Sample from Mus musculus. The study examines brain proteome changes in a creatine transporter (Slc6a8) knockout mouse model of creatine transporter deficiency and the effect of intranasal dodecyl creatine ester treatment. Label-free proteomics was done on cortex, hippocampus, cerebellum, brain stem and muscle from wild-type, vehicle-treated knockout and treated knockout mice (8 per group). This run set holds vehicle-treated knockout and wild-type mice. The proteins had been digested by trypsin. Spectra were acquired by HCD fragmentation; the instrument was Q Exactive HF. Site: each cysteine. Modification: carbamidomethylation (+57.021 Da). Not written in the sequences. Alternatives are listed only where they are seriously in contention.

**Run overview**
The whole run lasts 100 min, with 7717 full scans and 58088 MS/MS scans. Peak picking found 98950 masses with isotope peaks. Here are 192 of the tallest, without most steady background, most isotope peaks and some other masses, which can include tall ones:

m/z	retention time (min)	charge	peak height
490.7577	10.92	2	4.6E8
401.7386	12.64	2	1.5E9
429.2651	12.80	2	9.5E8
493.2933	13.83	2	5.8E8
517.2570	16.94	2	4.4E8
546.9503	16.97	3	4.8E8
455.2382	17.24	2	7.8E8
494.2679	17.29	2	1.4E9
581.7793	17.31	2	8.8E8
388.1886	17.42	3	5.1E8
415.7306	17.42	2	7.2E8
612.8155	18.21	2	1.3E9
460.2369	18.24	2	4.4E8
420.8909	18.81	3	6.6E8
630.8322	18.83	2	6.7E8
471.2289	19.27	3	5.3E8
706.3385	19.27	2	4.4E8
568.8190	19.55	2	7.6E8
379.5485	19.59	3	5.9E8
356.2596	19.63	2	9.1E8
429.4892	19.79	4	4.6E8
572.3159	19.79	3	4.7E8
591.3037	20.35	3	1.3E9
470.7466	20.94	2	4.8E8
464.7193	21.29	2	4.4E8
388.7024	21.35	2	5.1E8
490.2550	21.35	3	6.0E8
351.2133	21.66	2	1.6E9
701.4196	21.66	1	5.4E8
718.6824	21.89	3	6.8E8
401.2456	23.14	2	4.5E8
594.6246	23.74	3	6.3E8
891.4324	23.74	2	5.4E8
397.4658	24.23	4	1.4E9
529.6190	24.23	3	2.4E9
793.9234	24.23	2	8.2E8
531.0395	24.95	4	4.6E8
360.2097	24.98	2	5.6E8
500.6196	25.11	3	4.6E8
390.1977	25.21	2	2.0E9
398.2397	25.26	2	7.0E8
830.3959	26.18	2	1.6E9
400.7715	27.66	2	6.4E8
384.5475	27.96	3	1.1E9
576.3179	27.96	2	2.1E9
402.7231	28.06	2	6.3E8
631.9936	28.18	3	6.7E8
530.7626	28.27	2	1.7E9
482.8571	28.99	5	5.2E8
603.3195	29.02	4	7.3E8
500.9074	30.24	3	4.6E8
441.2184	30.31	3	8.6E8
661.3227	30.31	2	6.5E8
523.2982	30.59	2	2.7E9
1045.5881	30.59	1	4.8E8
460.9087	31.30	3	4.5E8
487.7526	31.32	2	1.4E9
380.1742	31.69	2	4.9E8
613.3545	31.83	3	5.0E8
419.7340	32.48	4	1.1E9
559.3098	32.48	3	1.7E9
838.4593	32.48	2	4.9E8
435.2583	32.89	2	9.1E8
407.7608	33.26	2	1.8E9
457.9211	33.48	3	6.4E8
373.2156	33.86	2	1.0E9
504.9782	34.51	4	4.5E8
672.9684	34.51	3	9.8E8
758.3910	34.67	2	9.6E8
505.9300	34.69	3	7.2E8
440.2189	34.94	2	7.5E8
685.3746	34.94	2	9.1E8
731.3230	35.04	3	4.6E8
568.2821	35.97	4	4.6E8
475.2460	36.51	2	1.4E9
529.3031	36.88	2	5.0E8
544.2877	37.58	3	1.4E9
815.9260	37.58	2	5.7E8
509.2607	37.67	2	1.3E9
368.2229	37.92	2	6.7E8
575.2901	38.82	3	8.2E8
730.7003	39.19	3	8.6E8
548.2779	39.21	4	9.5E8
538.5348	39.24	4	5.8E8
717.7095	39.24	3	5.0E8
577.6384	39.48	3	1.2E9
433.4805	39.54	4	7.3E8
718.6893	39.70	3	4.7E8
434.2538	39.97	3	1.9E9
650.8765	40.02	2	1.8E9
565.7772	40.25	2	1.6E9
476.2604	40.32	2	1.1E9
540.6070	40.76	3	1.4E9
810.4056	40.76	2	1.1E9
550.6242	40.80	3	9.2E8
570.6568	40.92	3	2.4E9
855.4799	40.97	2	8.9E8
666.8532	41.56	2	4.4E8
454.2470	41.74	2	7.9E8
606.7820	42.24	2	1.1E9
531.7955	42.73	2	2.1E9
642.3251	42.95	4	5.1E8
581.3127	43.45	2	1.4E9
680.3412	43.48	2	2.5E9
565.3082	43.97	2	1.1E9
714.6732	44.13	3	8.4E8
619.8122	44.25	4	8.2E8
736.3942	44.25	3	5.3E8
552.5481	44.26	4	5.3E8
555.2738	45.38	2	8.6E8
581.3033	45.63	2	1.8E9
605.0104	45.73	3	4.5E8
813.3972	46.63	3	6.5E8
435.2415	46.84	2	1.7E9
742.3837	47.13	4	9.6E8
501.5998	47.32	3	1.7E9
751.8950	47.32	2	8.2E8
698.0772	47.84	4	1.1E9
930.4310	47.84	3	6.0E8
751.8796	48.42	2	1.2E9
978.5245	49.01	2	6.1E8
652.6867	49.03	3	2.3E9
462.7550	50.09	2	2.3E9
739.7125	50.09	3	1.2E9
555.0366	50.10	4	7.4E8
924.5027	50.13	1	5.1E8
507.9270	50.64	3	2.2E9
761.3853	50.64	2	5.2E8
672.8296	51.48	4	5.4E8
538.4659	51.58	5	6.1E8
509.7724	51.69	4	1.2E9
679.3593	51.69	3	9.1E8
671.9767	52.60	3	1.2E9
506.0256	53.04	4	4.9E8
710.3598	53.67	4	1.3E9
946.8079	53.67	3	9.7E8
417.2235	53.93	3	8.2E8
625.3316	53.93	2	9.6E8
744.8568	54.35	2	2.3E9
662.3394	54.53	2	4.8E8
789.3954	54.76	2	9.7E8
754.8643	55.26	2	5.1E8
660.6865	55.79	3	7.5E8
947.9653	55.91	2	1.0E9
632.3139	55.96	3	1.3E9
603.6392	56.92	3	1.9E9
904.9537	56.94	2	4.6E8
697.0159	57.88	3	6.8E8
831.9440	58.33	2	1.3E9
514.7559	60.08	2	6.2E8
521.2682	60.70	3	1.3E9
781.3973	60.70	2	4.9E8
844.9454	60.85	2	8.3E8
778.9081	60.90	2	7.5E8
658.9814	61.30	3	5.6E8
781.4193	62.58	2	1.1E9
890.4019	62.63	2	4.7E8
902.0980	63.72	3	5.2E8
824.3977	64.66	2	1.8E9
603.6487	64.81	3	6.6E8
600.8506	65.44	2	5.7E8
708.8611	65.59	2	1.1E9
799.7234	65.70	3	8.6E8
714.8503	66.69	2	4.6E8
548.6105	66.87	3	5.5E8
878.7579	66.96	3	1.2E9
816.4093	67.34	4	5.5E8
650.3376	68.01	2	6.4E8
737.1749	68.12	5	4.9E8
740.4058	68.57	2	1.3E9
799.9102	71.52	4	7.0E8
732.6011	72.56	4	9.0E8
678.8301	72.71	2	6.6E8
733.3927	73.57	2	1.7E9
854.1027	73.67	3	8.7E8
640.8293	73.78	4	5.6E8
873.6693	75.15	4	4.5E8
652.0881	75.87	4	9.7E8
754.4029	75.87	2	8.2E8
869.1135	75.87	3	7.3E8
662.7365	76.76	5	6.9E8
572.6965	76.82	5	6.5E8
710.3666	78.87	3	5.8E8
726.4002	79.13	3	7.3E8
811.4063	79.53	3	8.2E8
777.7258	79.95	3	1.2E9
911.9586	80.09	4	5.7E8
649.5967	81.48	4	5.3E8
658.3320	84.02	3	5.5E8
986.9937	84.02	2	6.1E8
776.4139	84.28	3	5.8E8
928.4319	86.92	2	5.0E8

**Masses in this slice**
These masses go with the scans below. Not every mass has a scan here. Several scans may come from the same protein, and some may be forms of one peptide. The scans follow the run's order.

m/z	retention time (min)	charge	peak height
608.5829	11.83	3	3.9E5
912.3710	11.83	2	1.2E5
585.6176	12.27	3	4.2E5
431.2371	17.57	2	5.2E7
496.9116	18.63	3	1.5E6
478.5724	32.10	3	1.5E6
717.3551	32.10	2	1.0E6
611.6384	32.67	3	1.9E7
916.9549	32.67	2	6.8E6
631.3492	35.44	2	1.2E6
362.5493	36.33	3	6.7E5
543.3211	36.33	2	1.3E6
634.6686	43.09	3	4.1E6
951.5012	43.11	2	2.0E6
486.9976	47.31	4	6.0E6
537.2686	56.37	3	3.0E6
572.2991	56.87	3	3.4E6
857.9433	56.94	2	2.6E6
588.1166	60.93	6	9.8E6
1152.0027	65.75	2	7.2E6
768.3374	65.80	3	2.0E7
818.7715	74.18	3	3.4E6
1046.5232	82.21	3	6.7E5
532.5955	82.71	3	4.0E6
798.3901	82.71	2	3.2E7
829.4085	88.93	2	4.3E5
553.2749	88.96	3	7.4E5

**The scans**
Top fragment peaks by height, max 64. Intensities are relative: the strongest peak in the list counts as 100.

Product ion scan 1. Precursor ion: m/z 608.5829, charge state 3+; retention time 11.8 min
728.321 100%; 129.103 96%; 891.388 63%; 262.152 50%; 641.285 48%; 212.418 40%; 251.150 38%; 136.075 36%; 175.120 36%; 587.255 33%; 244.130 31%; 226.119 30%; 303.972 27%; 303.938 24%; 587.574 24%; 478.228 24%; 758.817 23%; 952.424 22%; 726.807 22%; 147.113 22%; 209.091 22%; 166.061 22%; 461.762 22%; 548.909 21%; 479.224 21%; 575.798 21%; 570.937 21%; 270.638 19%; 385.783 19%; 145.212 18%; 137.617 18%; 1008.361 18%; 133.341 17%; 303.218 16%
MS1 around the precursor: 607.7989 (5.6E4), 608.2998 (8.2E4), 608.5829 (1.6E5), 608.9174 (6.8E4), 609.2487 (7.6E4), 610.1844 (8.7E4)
Fragment annotation:
m/z 175.120: y1 +R
m/z 262.152: y2 +S
m/z 478.228: y4 +SE
m/z 728.321: y6 +SY
m/z 891.388: y7 +Y
m/z 244.130: b2 +DK
m/z 226.119: b2-H2O
m/z 587.255: p-CH4SO+++
m/z 136.075: immonium Y
Best candidate: DKM[+15.9949]M[+15.9949]NGSHYSYSESR
Chance of being right: 98%

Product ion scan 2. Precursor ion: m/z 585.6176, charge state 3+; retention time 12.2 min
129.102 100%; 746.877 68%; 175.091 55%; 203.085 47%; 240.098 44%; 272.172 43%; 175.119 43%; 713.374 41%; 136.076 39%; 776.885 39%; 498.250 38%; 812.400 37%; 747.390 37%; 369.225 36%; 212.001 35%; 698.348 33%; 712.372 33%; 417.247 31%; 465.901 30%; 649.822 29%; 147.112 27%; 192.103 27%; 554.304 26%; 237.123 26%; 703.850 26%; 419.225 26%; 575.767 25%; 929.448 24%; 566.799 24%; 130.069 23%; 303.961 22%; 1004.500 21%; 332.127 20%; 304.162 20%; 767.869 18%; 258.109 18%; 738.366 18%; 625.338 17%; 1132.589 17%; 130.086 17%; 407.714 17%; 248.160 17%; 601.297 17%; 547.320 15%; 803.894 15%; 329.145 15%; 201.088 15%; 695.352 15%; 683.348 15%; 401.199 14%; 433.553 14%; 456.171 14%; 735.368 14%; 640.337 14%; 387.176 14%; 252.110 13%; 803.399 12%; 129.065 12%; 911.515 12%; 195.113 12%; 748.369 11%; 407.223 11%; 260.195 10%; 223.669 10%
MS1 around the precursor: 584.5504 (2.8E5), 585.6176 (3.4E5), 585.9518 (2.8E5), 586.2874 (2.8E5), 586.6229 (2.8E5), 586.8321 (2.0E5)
Fragment annotation:
m/z 147.112: y1 +K
m/z 248.160: y2 +T
m/z 419.225: y4 +GN
m/z 547.320: y5 +K
m/z 747.390: y7 +AE
m/z 1004.500: y9 +EQ
m/z 1132.589: y10 +K
m/z 566.799: y10++
m/z 776.885: y13++ +EQY
m/z 812.400: y14++ +A
m/z 203.085: b2 +MA
m/z 332.127: b3 +E
m/z 129.102: y1-H2O
m/z 130.086: y1-NH3
m/z 703.850: y12-NH3++
m/z 767.869: y13-H2O++
m/z 803.399: y14-H2O++
m/z 803.894: y14-NH3++
m/z 175.091: a2
m/z 329.145: int. AEQ
m/z 136.076: immonium Y
Best candidate: MAEQYKEQAEKGNTK
Chance of being right: 99%

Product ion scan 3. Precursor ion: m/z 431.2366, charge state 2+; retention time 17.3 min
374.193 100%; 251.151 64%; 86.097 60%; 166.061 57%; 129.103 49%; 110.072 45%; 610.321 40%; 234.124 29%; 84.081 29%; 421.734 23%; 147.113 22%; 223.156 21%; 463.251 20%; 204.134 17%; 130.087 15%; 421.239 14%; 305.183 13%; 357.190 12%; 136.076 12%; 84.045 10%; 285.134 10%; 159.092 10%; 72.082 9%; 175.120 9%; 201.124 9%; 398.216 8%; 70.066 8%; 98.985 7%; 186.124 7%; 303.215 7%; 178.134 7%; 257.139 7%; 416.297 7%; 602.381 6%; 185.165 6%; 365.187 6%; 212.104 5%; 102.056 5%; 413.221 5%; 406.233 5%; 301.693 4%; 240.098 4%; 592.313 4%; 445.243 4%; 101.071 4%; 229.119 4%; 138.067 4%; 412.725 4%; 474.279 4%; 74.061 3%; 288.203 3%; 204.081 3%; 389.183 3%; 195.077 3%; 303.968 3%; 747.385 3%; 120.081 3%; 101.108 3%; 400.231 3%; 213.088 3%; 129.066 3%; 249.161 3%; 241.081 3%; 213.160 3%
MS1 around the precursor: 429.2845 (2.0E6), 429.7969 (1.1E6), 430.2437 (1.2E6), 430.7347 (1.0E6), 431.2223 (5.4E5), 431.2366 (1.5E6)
Fragment annotation:
m/z 147.113: y1 +K
m/z 204.134: y2 +G
m/z 305.183: y3 +T
m/z 406.233: y4 +T
m/z 463.251: y5 +G
m/z 610.321: y6 +F
m/z 747.385: y7 +H
m/z 374.193: y7++
m/z 251.151: b2 +IH
m/z 398.216: b3 +F
m/z 129.103: y1-H2O
m/z 130.087: y1-NH3
m/z 186.124: y2-H2O
m/z 445.243: y5-H2O
m/z 592.313: y6-H2O
m/z 365.187: y7-H2O++
m/z 223.156: a2
m/z 421.734: p-H2O++
m/z 257.139: int. HF-CO
m/z 285.134: int. HF
m/z 74.061: immonium T
m/z 84.081: immonium K-NH3
m/z 86.097: immonium L/I
m/z 101.108: immonium K
m/z 110.072: immonium H
m/z 120.081: immonium F
Best candidate: IHFGTTGK with an M+1 precursor
Chance of being right: 90%

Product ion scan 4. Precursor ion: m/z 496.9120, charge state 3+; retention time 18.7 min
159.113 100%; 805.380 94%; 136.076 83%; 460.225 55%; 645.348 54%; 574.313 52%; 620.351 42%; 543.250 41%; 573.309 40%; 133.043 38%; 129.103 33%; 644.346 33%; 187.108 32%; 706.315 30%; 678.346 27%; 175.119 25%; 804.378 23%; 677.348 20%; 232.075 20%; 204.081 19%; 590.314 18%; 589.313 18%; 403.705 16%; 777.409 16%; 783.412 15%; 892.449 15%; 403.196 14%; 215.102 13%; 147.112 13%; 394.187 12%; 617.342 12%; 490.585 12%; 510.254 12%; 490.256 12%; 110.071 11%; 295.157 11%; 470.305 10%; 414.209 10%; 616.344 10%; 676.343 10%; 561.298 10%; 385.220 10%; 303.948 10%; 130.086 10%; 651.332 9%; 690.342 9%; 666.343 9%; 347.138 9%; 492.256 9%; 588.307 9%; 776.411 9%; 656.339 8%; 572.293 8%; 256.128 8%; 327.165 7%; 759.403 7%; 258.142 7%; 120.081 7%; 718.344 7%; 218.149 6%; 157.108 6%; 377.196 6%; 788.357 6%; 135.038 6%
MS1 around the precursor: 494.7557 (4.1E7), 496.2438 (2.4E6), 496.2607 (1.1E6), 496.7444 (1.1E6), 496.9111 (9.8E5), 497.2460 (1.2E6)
Fragment annotation:
m/z 147.112: y1 +K
m/z 620.351: y5
m/z 783.412: y6 +Y
m/z 414.209: b3 +RQE
m/z 543.250: b4 +E
m/z 706.315: b5 +Y
m/z 129.103: y1-H2O
m/z 130.086: y1-NH3
m/z 136.076: immonium Y
Best candidate: RQEEYYGYRPK
Chance of being right: 99%

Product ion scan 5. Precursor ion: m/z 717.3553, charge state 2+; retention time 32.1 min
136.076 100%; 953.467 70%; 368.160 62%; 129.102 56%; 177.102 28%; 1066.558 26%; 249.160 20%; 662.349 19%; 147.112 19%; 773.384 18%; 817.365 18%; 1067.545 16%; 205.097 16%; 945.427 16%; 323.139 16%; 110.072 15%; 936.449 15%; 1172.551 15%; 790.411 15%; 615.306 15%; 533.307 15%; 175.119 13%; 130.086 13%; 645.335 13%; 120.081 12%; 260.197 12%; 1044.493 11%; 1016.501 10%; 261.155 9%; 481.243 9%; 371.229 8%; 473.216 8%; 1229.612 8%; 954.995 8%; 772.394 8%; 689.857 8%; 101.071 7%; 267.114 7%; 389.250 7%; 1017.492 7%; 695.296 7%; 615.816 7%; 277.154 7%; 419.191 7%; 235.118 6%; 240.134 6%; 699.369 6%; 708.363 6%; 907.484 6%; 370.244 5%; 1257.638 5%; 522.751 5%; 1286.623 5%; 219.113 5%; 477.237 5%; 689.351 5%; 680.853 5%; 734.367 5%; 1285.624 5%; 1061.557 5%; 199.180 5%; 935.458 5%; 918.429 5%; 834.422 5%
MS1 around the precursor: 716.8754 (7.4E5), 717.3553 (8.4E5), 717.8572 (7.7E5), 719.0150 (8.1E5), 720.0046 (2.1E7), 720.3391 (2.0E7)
Fragment annotation:
m/z 147.112: y1 +K
m/z 261.155: y2 +N
m/z 389.250: y3 +K
m/z 533.307: y5 +GS
m/z 662.349: y6 +E
m/z 790.411: y7 +Q
m/z 953.467: y8 +Y
m/z 477.237: y8++
m/z 1066.558: y9 +I
m/z 1229.612: y10 +Y
m/z 615.306: y10++
m/z 205.097: b2 +GF
m/z 368.160: b3 +Y
m/z 481.243: b4 +I
m/z 129.102: y1-H2O
m/z 130.086: y1-NH3
m/z 772.394: y7-H2O
m/z 773.384: y7-NH3
m/z 935.458: y8-H2O
m/z 177.102: a2
m/z 249.160: int. YI-CO
m/z 277.154: int. YI
m/z 101.071: immonium Q
m/z 120.081: immonium F
m/z 136.076: immonium Y
Best candidate: GFYIYQEGSKNK
Chance of being right: 99%

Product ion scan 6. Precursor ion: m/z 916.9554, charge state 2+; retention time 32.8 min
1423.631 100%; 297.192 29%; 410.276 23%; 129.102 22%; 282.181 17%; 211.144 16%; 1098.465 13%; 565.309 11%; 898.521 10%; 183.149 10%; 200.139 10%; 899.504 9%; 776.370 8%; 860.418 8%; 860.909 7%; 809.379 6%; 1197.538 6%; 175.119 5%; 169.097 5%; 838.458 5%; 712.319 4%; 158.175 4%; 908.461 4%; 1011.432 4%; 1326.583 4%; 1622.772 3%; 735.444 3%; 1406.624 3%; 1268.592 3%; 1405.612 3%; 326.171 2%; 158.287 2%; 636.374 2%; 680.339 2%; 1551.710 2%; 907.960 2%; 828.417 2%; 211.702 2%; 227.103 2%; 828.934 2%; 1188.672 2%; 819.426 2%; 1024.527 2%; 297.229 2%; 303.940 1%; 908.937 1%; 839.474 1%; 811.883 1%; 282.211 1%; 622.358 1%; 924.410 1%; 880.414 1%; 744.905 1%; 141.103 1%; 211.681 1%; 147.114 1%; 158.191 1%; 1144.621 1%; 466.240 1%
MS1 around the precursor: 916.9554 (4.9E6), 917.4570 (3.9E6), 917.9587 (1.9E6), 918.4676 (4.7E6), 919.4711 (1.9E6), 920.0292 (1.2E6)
Fragment annotation:
m/z 175.119: y1 +R
m/z 466.240: y3 +QY
m/z 565.309: y4 +V
m/z 680.339: y5 +D
m/z 809.379: y6 +E
m/z 924.410: y7 +D
m/z 1011.432: y8 +S
m/z 1098.465: y9 +S
m/z 1197.538: y10 +V
m/z 1326.583: y11 +E
m/z 1423.631: y12 +P
m/z 712.319: y12++
m/z 1551.710: y13 +K
m/z 776.370: y13++
m/z 1622.772: y14 +A
m/z 811.883: y14++
m/z 860.418: y15++ +P
m/z 211.144: b2 +LP
m/z 282.181: b3 +A
m/z 410.276: b4 +K
m/z 636.374: b6 +PE
m/z 735.444: b7 +V
m/z 1024.527: b10 +SSD
m/z 1268.592: b12 +ED
m/z 1405.612: y12-H2O
m/z 1406.624: y12-NH3
m/z 183.149: a2
m/z 907.960: p-H2O++
m/z 141.103: int. PA-CO
m/z 169.097: int. PA
m/z 200.139: int. AK
m/z 227.103: int. PE
m/z 297.192: int. PAK
m/z 326.171: int. PEV
m/z 622.358: int. PAKPEV
m/z 908.461: p-H2O++ M+1
Best candidate: LPAKPEVSSDEDVQYR
Chance of being right: 99%

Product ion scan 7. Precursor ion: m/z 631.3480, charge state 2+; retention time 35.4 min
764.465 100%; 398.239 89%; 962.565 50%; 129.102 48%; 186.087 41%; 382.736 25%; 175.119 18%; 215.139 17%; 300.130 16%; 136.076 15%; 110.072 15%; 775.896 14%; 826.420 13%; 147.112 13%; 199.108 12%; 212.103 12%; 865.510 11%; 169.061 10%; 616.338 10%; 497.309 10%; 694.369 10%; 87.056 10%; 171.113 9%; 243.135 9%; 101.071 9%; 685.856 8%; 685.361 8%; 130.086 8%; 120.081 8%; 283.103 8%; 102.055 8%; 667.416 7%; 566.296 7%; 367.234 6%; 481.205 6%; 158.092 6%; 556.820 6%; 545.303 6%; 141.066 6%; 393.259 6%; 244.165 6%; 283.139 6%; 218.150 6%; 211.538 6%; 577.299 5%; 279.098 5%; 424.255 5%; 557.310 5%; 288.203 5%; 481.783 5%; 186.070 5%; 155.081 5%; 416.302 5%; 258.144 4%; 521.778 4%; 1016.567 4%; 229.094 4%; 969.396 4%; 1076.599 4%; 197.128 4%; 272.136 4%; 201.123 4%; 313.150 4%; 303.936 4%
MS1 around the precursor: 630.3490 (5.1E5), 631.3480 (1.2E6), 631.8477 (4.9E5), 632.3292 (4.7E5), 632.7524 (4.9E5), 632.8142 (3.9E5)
Fragment annotation:
m/z 147.112: y1 +K
m/z 244.165: y2 +P
m/z 398.239: y4 +PG
m/z 497.309: y5 +V
m/z 667.416: y7 +GL
m/z 764.465: y8 +P
m/z 382.736: y8++
m/z 865.510: y9 +T
m/z 962.565: y10 +P
m/z 481.783: y10++
m/z 1076.599: y11 +N
m/z 186.087: b2 +AN
m/z 300.130: b3 +N
m/z 129.102: y1-H2O
m/z 130.086: y1-NH3
m/z 424.255: y9-H2O++
m/z 169.061: b2-NH3
m/z 283.103: b3-NH3
m/z 481.205: b5-NH3
m/z 158.092: a2
m/z 272.136: a3
m/z 155.081: int. PG
m/z 171.113: int. GL
m/z 197.128: int. VP
m/z 199.108: int. PT
m/z 212.103: int. NP
m/z 229.094: int. NN
m/z 313.150: int. NPT
m/z 367.234: int. PGLV
m/z 87.056: immonium N
Best candidate: ANNPTPGLVPGPK
Chance of being right: 99%

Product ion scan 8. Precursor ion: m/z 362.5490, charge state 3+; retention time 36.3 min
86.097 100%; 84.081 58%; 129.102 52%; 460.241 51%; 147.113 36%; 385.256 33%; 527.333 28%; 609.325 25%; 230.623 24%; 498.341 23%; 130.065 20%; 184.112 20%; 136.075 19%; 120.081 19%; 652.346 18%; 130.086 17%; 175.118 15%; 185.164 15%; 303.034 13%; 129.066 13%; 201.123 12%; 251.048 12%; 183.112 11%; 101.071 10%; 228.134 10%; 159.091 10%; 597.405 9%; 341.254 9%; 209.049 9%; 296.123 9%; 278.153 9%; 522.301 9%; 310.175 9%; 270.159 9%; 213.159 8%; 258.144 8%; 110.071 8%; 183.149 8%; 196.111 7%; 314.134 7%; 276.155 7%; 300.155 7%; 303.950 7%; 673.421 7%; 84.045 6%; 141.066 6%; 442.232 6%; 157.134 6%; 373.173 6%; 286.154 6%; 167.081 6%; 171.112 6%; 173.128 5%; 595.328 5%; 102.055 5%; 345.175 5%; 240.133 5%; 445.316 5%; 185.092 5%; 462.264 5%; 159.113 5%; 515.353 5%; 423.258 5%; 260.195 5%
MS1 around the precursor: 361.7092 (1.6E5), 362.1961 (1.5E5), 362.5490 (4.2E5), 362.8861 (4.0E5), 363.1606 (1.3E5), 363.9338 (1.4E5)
Fragment annotation:
m/z 147.113: y1 +K
m/z 276.155: y2 +E
m/z 460.241: y4 +PS
m/z 230.623: y4++
m/z 341.254: b3 +KLV
m/z 527.333: b4 +W
m/z 129.102: y1-H2O
m/z 130.086: y1-NH3
m/z 258.144: y2-H2O
m/z 345.175: y3-H2O
m/z 442.232: y4-H2O
m/z 296.123: int. PSE-H2O
m/z 314.134: int. PSE
m/z 84.045: immonium E-H2O
m/z 84.081: immonium K-NH3
m/z 86.097: immonium L/I
m/z 102.055: immonium E
m/z 159.091: immonium W
Best candidate: KLVWVPSEK
Chance of being right: 99%
Probable second peptide in the scan: GAVLPIR, 2+, precursor 363.24. Ions: b2 129.066, y1 175.118, b3 228.134, y3 385.256, y4 498.341, y5 597.405

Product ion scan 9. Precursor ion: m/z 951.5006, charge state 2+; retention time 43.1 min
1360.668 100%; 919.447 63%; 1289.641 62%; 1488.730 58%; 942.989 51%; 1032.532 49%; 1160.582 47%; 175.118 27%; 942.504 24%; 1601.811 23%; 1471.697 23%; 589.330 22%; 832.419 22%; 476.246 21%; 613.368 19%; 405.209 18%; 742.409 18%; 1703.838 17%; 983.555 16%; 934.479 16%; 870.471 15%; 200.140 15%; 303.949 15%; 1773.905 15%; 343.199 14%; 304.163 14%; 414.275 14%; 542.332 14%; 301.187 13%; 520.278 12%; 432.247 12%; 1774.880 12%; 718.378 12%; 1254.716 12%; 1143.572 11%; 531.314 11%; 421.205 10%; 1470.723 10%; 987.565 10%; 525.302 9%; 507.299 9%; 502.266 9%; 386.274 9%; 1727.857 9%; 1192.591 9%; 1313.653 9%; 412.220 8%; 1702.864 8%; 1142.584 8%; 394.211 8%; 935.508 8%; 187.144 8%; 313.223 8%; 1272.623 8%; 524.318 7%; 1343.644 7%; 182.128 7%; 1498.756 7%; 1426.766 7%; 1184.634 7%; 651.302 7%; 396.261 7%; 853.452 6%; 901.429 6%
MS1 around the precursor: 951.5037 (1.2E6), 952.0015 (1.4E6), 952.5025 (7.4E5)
Fragment annotation:
m/z 175.118: y1 +R
m/z 304.163: y2 +E
m/z 405.209: y3 +T
m/z 476.246: y4 +A
m/z 589.330: y5 +L
m/z 718.378: y6 +E
m/z 832.419: y7 +N
m/z 919.447: y8 +S
m/z 1032.532: y9 +L
m/z 1160.582: y10 +Q
m/z 1289.641: y11 +E
m/z 1360.668: y12 +A
m/z 1488.730: y13 +Q
m/z 1601.811: y14 +L
m/z 1702.864: y15 +T
m/z 1773.905: y16 +A
m/z 200.140: b2 +KA
m/z 301.187: b3 +T
m/z 414.275: b4 +L
m/z 542.332: b5 +Q
m/z 613.368: b6 +A
m/z 742.409: b7 +E
m/z 870.471: b8 +Q
m/z 983.555: b9 +L
m/z 1184.634: b11 +SN
m/z 1313.653: b12 +E
m/z 1426.766: b13 +L
m/z 1727.857: b16 +ATE
m/z 901.429: y8-H2O
m/z 1142.584: y10-H2O
m/z 1143.572: y10-NH3
m/z 1272.623: y11-NH3
m/z 1343.644: y12-NH3
m/z 1470.723: y13-H2O
m/z 1471.697: y13-NH3
m/z 182.128: b2-H2O
m/z 396.261: b4-H2O
m/z 524.318: b5-H2O
m/z 525.302: b5-NH3
m/z 853.452: b8-NH3
m/z 386.274: a4
m/z 942.504: p-H2O++
m/z 942.989: p-NH3++
m/z 343.199: int. TLQ
Best candidate: KATLQAEQLSNELATER
Chance of being right: 99%

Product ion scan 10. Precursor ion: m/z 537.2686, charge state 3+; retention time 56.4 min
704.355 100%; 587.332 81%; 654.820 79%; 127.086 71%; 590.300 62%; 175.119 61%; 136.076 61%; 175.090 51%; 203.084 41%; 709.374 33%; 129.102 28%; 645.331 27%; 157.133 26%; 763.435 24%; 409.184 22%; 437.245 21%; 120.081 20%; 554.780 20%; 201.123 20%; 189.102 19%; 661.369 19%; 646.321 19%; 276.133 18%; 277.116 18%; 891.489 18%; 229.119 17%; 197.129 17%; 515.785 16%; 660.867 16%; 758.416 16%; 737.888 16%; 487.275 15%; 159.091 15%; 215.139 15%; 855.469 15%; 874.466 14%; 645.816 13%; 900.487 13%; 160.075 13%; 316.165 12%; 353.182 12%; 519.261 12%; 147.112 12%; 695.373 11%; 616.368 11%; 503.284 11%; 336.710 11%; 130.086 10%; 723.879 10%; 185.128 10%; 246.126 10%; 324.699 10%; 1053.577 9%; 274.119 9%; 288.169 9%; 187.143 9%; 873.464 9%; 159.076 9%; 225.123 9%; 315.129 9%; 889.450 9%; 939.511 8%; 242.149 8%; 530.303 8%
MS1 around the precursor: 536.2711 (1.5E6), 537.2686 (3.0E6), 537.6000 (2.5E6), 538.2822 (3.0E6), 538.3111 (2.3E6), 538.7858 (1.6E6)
Fragment annotation:
m/z 175.119: y1 +R
m/z 324.699: y5++
m/z 519.261: y8++ +MEE
m/z 554.780: y9++ +A
m/z 590.300: y10++ +A
m/z 654.820: y11++ +E
m/z 704.355: y12++ +V
m/z 203.084: b2 +AM
m/z 889.450: y7-NH3
m/z 645.816: y11-H2O++
m/z 175.090: a2
m/z 274.119: int. AAM
m/z 120.081: immonium F
m/z 646.321: y11-H2O++ M+1
Best candidate: AMVEAAMEEGIFRR
Chance of being right: 90%

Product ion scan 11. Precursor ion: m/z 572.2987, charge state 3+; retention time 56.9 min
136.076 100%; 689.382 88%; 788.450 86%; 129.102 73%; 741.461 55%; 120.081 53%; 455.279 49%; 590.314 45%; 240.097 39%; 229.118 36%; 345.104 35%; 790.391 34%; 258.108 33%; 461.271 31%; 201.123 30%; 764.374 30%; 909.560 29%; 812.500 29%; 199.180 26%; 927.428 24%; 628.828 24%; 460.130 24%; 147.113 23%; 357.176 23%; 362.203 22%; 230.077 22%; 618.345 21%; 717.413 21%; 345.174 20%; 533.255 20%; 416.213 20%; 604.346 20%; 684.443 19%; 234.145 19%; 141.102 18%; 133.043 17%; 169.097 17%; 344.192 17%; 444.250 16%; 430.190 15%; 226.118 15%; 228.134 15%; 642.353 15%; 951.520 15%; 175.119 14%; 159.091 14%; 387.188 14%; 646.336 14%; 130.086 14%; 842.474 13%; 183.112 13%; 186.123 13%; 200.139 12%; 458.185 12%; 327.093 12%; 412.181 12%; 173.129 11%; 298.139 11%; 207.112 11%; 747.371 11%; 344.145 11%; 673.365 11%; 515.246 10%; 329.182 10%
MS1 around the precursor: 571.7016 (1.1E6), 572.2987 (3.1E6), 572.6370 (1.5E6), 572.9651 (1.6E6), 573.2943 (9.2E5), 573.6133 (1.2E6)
Fragment annotation:
m/z 147.113: y1 +K
m/z 234.145: y2 +S
m/z 362.203: y3 +Q
m/z 461.271: y4 +V
m/z 590.314: y5 +E
m/z 689.382: y6 +V
m/z 788.450: y7 +V
m/z 951.520: y8 +Y
m/z 344.192: b3 +NKT
m/z 604.346: b5 +FL
m/z 764.374: b6 +C
m/z 129.102: y1-H2O
m/z 130.086: y1-NH3
m/z 345.174: y3-NH3
m/z 444.250: y4-NH3
m/z 226.118: b2-NH3
m/z 357.176: int. EVQ
m/z 120.081: immonium F
m/z 133.043: immonium C(cam)
m/z 136.076: immonium Y
Best candidate: NKTFLCYVVEVQSK
Chance of being right: 99%

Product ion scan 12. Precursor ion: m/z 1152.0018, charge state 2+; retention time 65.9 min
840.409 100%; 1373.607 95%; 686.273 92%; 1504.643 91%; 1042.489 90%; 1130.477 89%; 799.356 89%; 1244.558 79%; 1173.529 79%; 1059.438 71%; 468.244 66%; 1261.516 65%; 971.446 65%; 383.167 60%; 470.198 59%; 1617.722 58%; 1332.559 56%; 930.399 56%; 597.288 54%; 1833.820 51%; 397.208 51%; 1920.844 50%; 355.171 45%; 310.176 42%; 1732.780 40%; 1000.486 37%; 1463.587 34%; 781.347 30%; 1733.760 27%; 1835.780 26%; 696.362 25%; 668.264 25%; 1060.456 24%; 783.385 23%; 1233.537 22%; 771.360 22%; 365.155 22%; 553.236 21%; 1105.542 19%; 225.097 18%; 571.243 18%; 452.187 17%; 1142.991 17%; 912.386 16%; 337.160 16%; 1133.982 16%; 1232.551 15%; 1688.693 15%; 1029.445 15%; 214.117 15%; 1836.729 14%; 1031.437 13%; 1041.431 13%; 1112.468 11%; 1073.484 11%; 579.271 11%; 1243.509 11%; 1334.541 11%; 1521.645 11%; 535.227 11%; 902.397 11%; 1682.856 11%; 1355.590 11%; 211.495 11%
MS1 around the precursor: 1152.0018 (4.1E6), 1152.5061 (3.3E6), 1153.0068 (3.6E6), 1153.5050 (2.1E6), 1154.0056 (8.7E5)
Fragment annotation:
m/z 310.176: y2 +YK
m/z 397.208: y3 +S
m/z 468.244: y4 +A
m/z 597.288: y5 +E
m/z 696.362: y6 +V
m/z 783.385: y7 +S
m/z 840.409: y8 +G
m/z 971.446: y9 +M
m/z 1042.489: y10 +A
m/z 1173.529: y11 +M
m/z 1244.558: y12 +A
m/z 1373.607: y13 +E
m/z 1504.643: y14 +M
m/z 1617.722: y15 +L
m/z 1833.820: y17 +TD
m/z 1920.844: y18 +S
m/z 1029.445: y19++ +H
m/z 383.167: b4
m/z 470.198: b5 +S
m/z 571.243: b6 +T
m/z 686.273: b7 +D
m/z 799.356: b8 +L
m/z 930.399: b9 +M
m/z 1059.438: b10 +E
m/z 1130.477: b11 +A
m/z 1261.516: b12 +M
m/z 1332.559: b13 +A
m/z 1463.587: b14 +M
m/z 1835.780: b18
m/z 579.271: y5-H2O
m/z 1355.590: y13-H2O
m/z 365.155: b4-H2O
m/z 452.187: b5-H2O
m/z 553.236: b6-H2O
m/z 668.264: b7-H2O
m/z 781.347: b8-H2O
m/z 912.386: b9-H2O
m/z 1041.431: b10-H2O
m/z 1112.468: b11-H2O
m/z 1243.509: b12-H2O
m/z 1688.693: b17-H2O
m/z 355.171: a4
m/z 771.360: a8
m/z 902.397: a9
m/z 1142.991: p-H2O++
m/z 225.097: int. SH
Best candidate: ASSHSTDLMEAMAMGSVEASYK
Chance of being right: 99%

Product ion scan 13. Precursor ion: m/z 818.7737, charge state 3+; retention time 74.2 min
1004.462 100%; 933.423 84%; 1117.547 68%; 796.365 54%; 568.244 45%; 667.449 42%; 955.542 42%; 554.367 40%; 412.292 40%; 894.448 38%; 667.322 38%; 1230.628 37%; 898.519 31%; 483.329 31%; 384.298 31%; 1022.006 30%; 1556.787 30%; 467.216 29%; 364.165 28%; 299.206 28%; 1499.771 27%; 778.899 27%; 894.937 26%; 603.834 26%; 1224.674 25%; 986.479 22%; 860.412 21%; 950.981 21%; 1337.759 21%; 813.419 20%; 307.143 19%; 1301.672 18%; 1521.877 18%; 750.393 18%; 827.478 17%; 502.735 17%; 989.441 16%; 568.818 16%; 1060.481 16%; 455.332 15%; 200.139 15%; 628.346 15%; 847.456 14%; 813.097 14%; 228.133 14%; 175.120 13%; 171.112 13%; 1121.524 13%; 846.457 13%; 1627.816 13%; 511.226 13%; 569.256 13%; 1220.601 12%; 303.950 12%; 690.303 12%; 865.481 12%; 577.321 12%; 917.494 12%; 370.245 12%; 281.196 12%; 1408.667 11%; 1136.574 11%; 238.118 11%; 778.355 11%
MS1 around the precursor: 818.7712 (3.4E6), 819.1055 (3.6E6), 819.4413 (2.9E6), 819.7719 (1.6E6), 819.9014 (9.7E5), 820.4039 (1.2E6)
Fragment annotation:
m/z 307.143: y2 +CK
m/z 364.165: y3 +G
m/z 511.226: y4 +F
m/z 667.322: y6 +VG
m/z 796.365: y7 +E
m/z 933.423: y8 +H
m/z 467.216: y8++
m/z 1004.462: y9 +A
m/z 502.735: y9++
m/z 1117.547: y10 +L
m/z 1230.628: y11 +L
m/z 1301.672: y12 +A
m/z 1499.771: y14 +PT
m/z 750.393: y14++
m/z 1556.787: y15 +G
m/z 778.899: y15++
m/z 1627.816: y16 +A
m/z 950.981: y18++ +IC
m/z 986.479: y19++ +A
m/z 1022.006: y20++ +A
m/z 299.206: b3 +KGL
m/z 412.292: b4 +I
m/z 483.329: b5 +A
m/z 554.367: b6 +A
m/z 667.449: b7 +I
m/z 827.478: b8 +C
m/z 898.519: b9 +A
m/z 955.542: b10 +G
m/z 577.321: b12++ +PT
m/z 1224.674: b13 +A
m/z 1337.759: b14 +L
m/z 1521.877: b16 +LA
m/z 778.355: y7-H2O
m/z 281.196: b3-H2O
m/z 568.818: b12-NH3++
m/z 603.834: b13-H2O++
m/z 384.298: a4
m/z 455.332: a5
m/z 813.097: p-NH3+++
m/z 171.112: int. GL
Best candidate: KGLIAAICAGPTALLAHEVGFGCK
Chance of being right: 99%

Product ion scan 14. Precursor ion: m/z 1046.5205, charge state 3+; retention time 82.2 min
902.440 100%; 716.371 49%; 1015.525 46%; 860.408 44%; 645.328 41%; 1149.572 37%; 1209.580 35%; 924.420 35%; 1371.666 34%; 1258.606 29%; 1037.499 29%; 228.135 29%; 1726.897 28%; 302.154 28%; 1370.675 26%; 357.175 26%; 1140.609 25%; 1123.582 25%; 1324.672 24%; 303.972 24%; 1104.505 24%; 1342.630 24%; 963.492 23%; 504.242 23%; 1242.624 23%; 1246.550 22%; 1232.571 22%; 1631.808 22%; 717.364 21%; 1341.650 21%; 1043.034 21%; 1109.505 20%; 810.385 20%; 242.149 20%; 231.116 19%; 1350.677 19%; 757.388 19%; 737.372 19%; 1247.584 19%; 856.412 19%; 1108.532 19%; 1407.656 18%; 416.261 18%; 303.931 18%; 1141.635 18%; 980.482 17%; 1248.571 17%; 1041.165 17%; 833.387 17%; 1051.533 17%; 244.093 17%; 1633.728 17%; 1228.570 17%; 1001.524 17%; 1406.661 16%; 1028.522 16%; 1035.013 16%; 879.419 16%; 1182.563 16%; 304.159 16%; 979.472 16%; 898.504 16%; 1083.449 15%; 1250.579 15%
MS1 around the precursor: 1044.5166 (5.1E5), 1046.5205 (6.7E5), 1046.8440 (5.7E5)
Fragment annotation:
m/z 416.261: y3 +QIR
m/z 645.328: y5 +ND
m/z 716.371: y6 +A
m/z 902.440: y7 +W
m/z 1015.525: y8 +I
m/z 1258.606: y10 +NE
m/z 1633.728: y13 +EVM[+15.9949]
m/z 898.504: b8
m/z 1242.624: b11 +QSE
m/z 1631.808: b14 +FIE
m/z 1341.650: y11-CH4SO
m/z 1371.666: b12-H2O
m/z 1108.532: b19-H2O++
m/z 357.175: int. EVQ
Best candidate: VNTLNKEVQSEFIEVM[+15.9949]NEIWANDQIR with an M+2 precursor
Chance of being right: 90%

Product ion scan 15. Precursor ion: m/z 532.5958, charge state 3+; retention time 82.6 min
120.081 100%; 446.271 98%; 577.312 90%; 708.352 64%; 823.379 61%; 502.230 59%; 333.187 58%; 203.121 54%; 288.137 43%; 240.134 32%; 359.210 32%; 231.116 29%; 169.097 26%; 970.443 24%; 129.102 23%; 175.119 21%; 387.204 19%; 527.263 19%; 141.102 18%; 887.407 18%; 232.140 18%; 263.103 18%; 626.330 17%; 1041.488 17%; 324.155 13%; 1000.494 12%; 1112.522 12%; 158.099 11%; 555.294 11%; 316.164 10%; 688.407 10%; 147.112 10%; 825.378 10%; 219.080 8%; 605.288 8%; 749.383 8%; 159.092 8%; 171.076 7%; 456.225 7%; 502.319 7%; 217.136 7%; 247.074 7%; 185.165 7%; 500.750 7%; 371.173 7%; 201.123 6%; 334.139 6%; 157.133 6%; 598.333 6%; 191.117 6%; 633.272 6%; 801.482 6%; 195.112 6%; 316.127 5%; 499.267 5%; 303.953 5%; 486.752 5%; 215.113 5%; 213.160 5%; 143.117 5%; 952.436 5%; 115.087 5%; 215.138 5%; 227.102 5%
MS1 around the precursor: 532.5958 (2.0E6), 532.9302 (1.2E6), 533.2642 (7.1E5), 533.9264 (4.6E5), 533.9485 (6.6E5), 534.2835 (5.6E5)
Fragment annotation:
m/z 175.119: y1 +R
m/z 232.140: y2 +G
m/z 333.187: y3 +T
m/z 446.271: y4 +L
m/z 577.312: y5 +M
m/z 708.352: y6 +M
m/z 823.379: y7 +D
m/z 970.443: y8 +F
m/z 1041.488: y9 +A
m/z 1112.522: y10 +A
m/z 605.288: y11++ +P
m/z 231.116: b2 +MV
m/z 288.137: b3 +G
m/z 387.204: b4 +V
m/z 555.294: b6 +PA
m/z 626.330: b7 +A
m/z 215.113: y2-NH3
m/z 316.164: y3-NH3
m/z 952.436: y8-H2O
m/z 203.121: a2
m/z 359.210: a4
m/z 598.333: a7
m/z 141.102: int. PA-CO
m/z 169.097: int. PA
m/z 215.138: int. LT
m/z 219.080: int. DM-CO
m/z 240.134: int. PAA
m/z 247.074: int. DM
m/z 263.103: int. FD
m/z 334.139: int. AFD
m/z 502.230: int. PAAFD
m/z 633.272: int. PAAFDM
m/z 120.081: immonium F
Best candidate: MVGVPAAFDMMLTGR
Chance of being right: 99%

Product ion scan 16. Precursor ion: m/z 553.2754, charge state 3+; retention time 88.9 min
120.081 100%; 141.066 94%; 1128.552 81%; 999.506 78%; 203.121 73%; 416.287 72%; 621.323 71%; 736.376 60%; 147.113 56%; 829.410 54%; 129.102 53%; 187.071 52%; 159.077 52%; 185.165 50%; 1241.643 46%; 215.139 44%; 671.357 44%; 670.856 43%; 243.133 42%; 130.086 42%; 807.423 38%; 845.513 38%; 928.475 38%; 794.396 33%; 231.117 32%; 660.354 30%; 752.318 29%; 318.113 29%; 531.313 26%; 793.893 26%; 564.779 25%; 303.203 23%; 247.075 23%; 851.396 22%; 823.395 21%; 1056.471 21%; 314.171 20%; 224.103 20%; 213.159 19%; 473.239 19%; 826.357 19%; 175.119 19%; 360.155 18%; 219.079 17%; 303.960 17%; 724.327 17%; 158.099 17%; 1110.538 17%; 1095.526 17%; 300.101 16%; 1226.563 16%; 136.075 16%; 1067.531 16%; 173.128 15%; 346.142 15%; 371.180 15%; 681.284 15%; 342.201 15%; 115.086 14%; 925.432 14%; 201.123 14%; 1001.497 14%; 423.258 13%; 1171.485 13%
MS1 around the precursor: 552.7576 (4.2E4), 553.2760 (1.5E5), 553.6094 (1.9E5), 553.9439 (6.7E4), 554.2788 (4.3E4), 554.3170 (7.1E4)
Fragment annotation:
m/z 147.113: y1 +K
m/z 303.203: y3 +GV
m/z 416.287: y4 +L
m/z 531.313: y5 +D
m/z 660.354: y6 +E
m/z 807.423: y7 +F
m/z 1128.552: y10 +E[+21.9819]AV
m/z 564.779: y10++
m/z 1241.643: y11 +I
m/z 621.323: y11++
m/z 670.856: y12++ +V
m/z 736.376: y13++ +M
m/z 793.893: y14++ +D
m/z 187.071: b2 +AD
m/z 318.113: b3 +M
m/z 681.284: b6 +VIE[+21.9819]
m/z 752.318: b7 +A
m/z 851.396: b8 +V
m/z 129.102: y1-H2O
m/z 130.086: y1-NH3
m/z 1110.538: y10-H2O
m/z 300.101: b3-H2O
m/z 159.077: a2
m/z 724.327: a7
m/z 823.395: a8
m/z 829.410: p++
m/z 185.165: int. VI-CO
m/z 203.121: int. MV-CO
m/z 213.159: int. VI
m/z 219.079: int. DM-CO
m/z 231.117: int. MV
m/z 247.075: int. DM
m/z 346.142: int. DMV
m/z 120.081: immonium F
m/z 671.357: y12++ M+1
m/z 794.396: y14++ M+1
Best candidate: ADMVIEAVFEDLGVK with a sodium ion in place of a proton (+21.982 Da) (unlocalised)
Chance of being right: 90%

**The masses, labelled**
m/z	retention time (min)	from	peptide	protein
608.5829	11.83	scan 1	DKM[+15.9949]M[+15.9949]NGSHYSYSESR	Park7
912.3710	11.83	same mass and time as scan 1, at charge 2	DKM[+15.9949]M[+15.9949]NGSHYSYSESR	Park7
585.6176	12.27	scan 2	MAEQYKEQAEKGNTK	Myh11
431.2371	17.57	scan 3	IHFGTTGK with an M+1 precursor	Myh1 (or a close relative)
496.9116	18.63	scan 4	RQEEYYGYRPK	Cacna1s
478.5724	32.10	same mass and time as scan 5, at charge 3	GFYIYQEGSKNK	Hadha
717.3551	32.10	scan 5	GFYIYQEGSKNK	Hadha
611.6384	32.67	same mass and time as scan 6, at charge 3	LPAKPEVSSDEDVQYR	Hadha
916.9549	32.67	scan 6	LPAKPEVSSDEDVQYR	Hadha
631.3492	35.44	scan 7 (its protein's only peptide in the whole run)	ANNPTPGLVPGPK	Art3 (rests on one peptide)
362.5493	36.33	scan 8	KLVWVPSEK	Myh11
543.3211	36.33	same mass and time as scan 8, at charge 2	KLVWVPSEK	Myh11
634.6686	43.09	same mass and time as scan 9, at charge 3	KATLQAEQLSNELATER	Myh11
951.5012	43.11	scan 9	KATLQAEQLSNELATER	Myh11
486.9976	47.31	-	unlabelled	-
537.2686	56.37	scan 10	AMVEAAMEEGIFRR	Cacna1s
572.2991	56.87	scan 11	NKTFLCYVVEVQSK	Apobec2
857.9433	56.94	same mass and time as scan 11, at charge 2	NKTFLCYVVEVQSK	Apobec2
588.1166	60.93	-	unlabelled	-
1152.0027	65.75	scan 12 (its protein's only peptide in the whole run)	ASSHSTDLMEAMAMGSVEASYK	Pkm (rests on one peptide)
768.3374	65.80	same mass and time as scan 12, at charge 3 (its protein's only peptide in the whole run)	ASSHSTDLMEAMAMGSVEASYK	Pkm (rests on one peptide)
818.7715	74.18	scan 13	KGLIAAICAGPTALLAHEVGFGCK	Park7
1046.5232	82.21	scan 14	VNTLNKEVQSEFIEVM[+15.9949]NEIWANDQIR with an M+2 precursor	Hadha
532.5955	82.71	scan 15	MVGVPAAFDMMLTGR	Hadha
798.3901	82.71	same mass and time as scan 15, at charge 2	MVGVPAAFDMMLTGR	Hadha
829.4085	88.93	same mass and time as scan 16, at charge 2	ADMVIEAVFEDLGVK + a sodium ion in place of a proton (+21.982 Da) (site open)	Hadha
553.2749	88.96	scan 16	ADMVIEAVFEDLGVK with a sodium ion in place of a proton (+21.982 Da) (unlocalised)	Hadha

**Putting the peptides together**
- Scans 1 and 13: 2 peptides of Parkinson disease protein 7 homolog (Park7, Q99LX0). These scans cover residues 99-122 and 131-145 of its 189 residues.
- Scans 2, 8 and 9: 3 peptides of Myosin-11 (Myh11, O08638). These scans cover residues 34-42, 1761-1777 and 1864-1878 of its 1972 residues.
- Scans 4 and 10: 2 peptides of Voltage-dependent L-type calcium channel subunit alpha-1S (Cacna1s, Q02789). These scans cover residues 1539-1549 and 1587-1600 of its 1852 residues.
- Scans 5, 6, 14, 15 and 16: 5 peptides of Trifunctional enzyme subunit alpha, mitochondrial (Hadha, Q8BMS1). These scans cover residues 61-86, 191-205, 441-455, 635-646 and 661-676 of its 763 residues.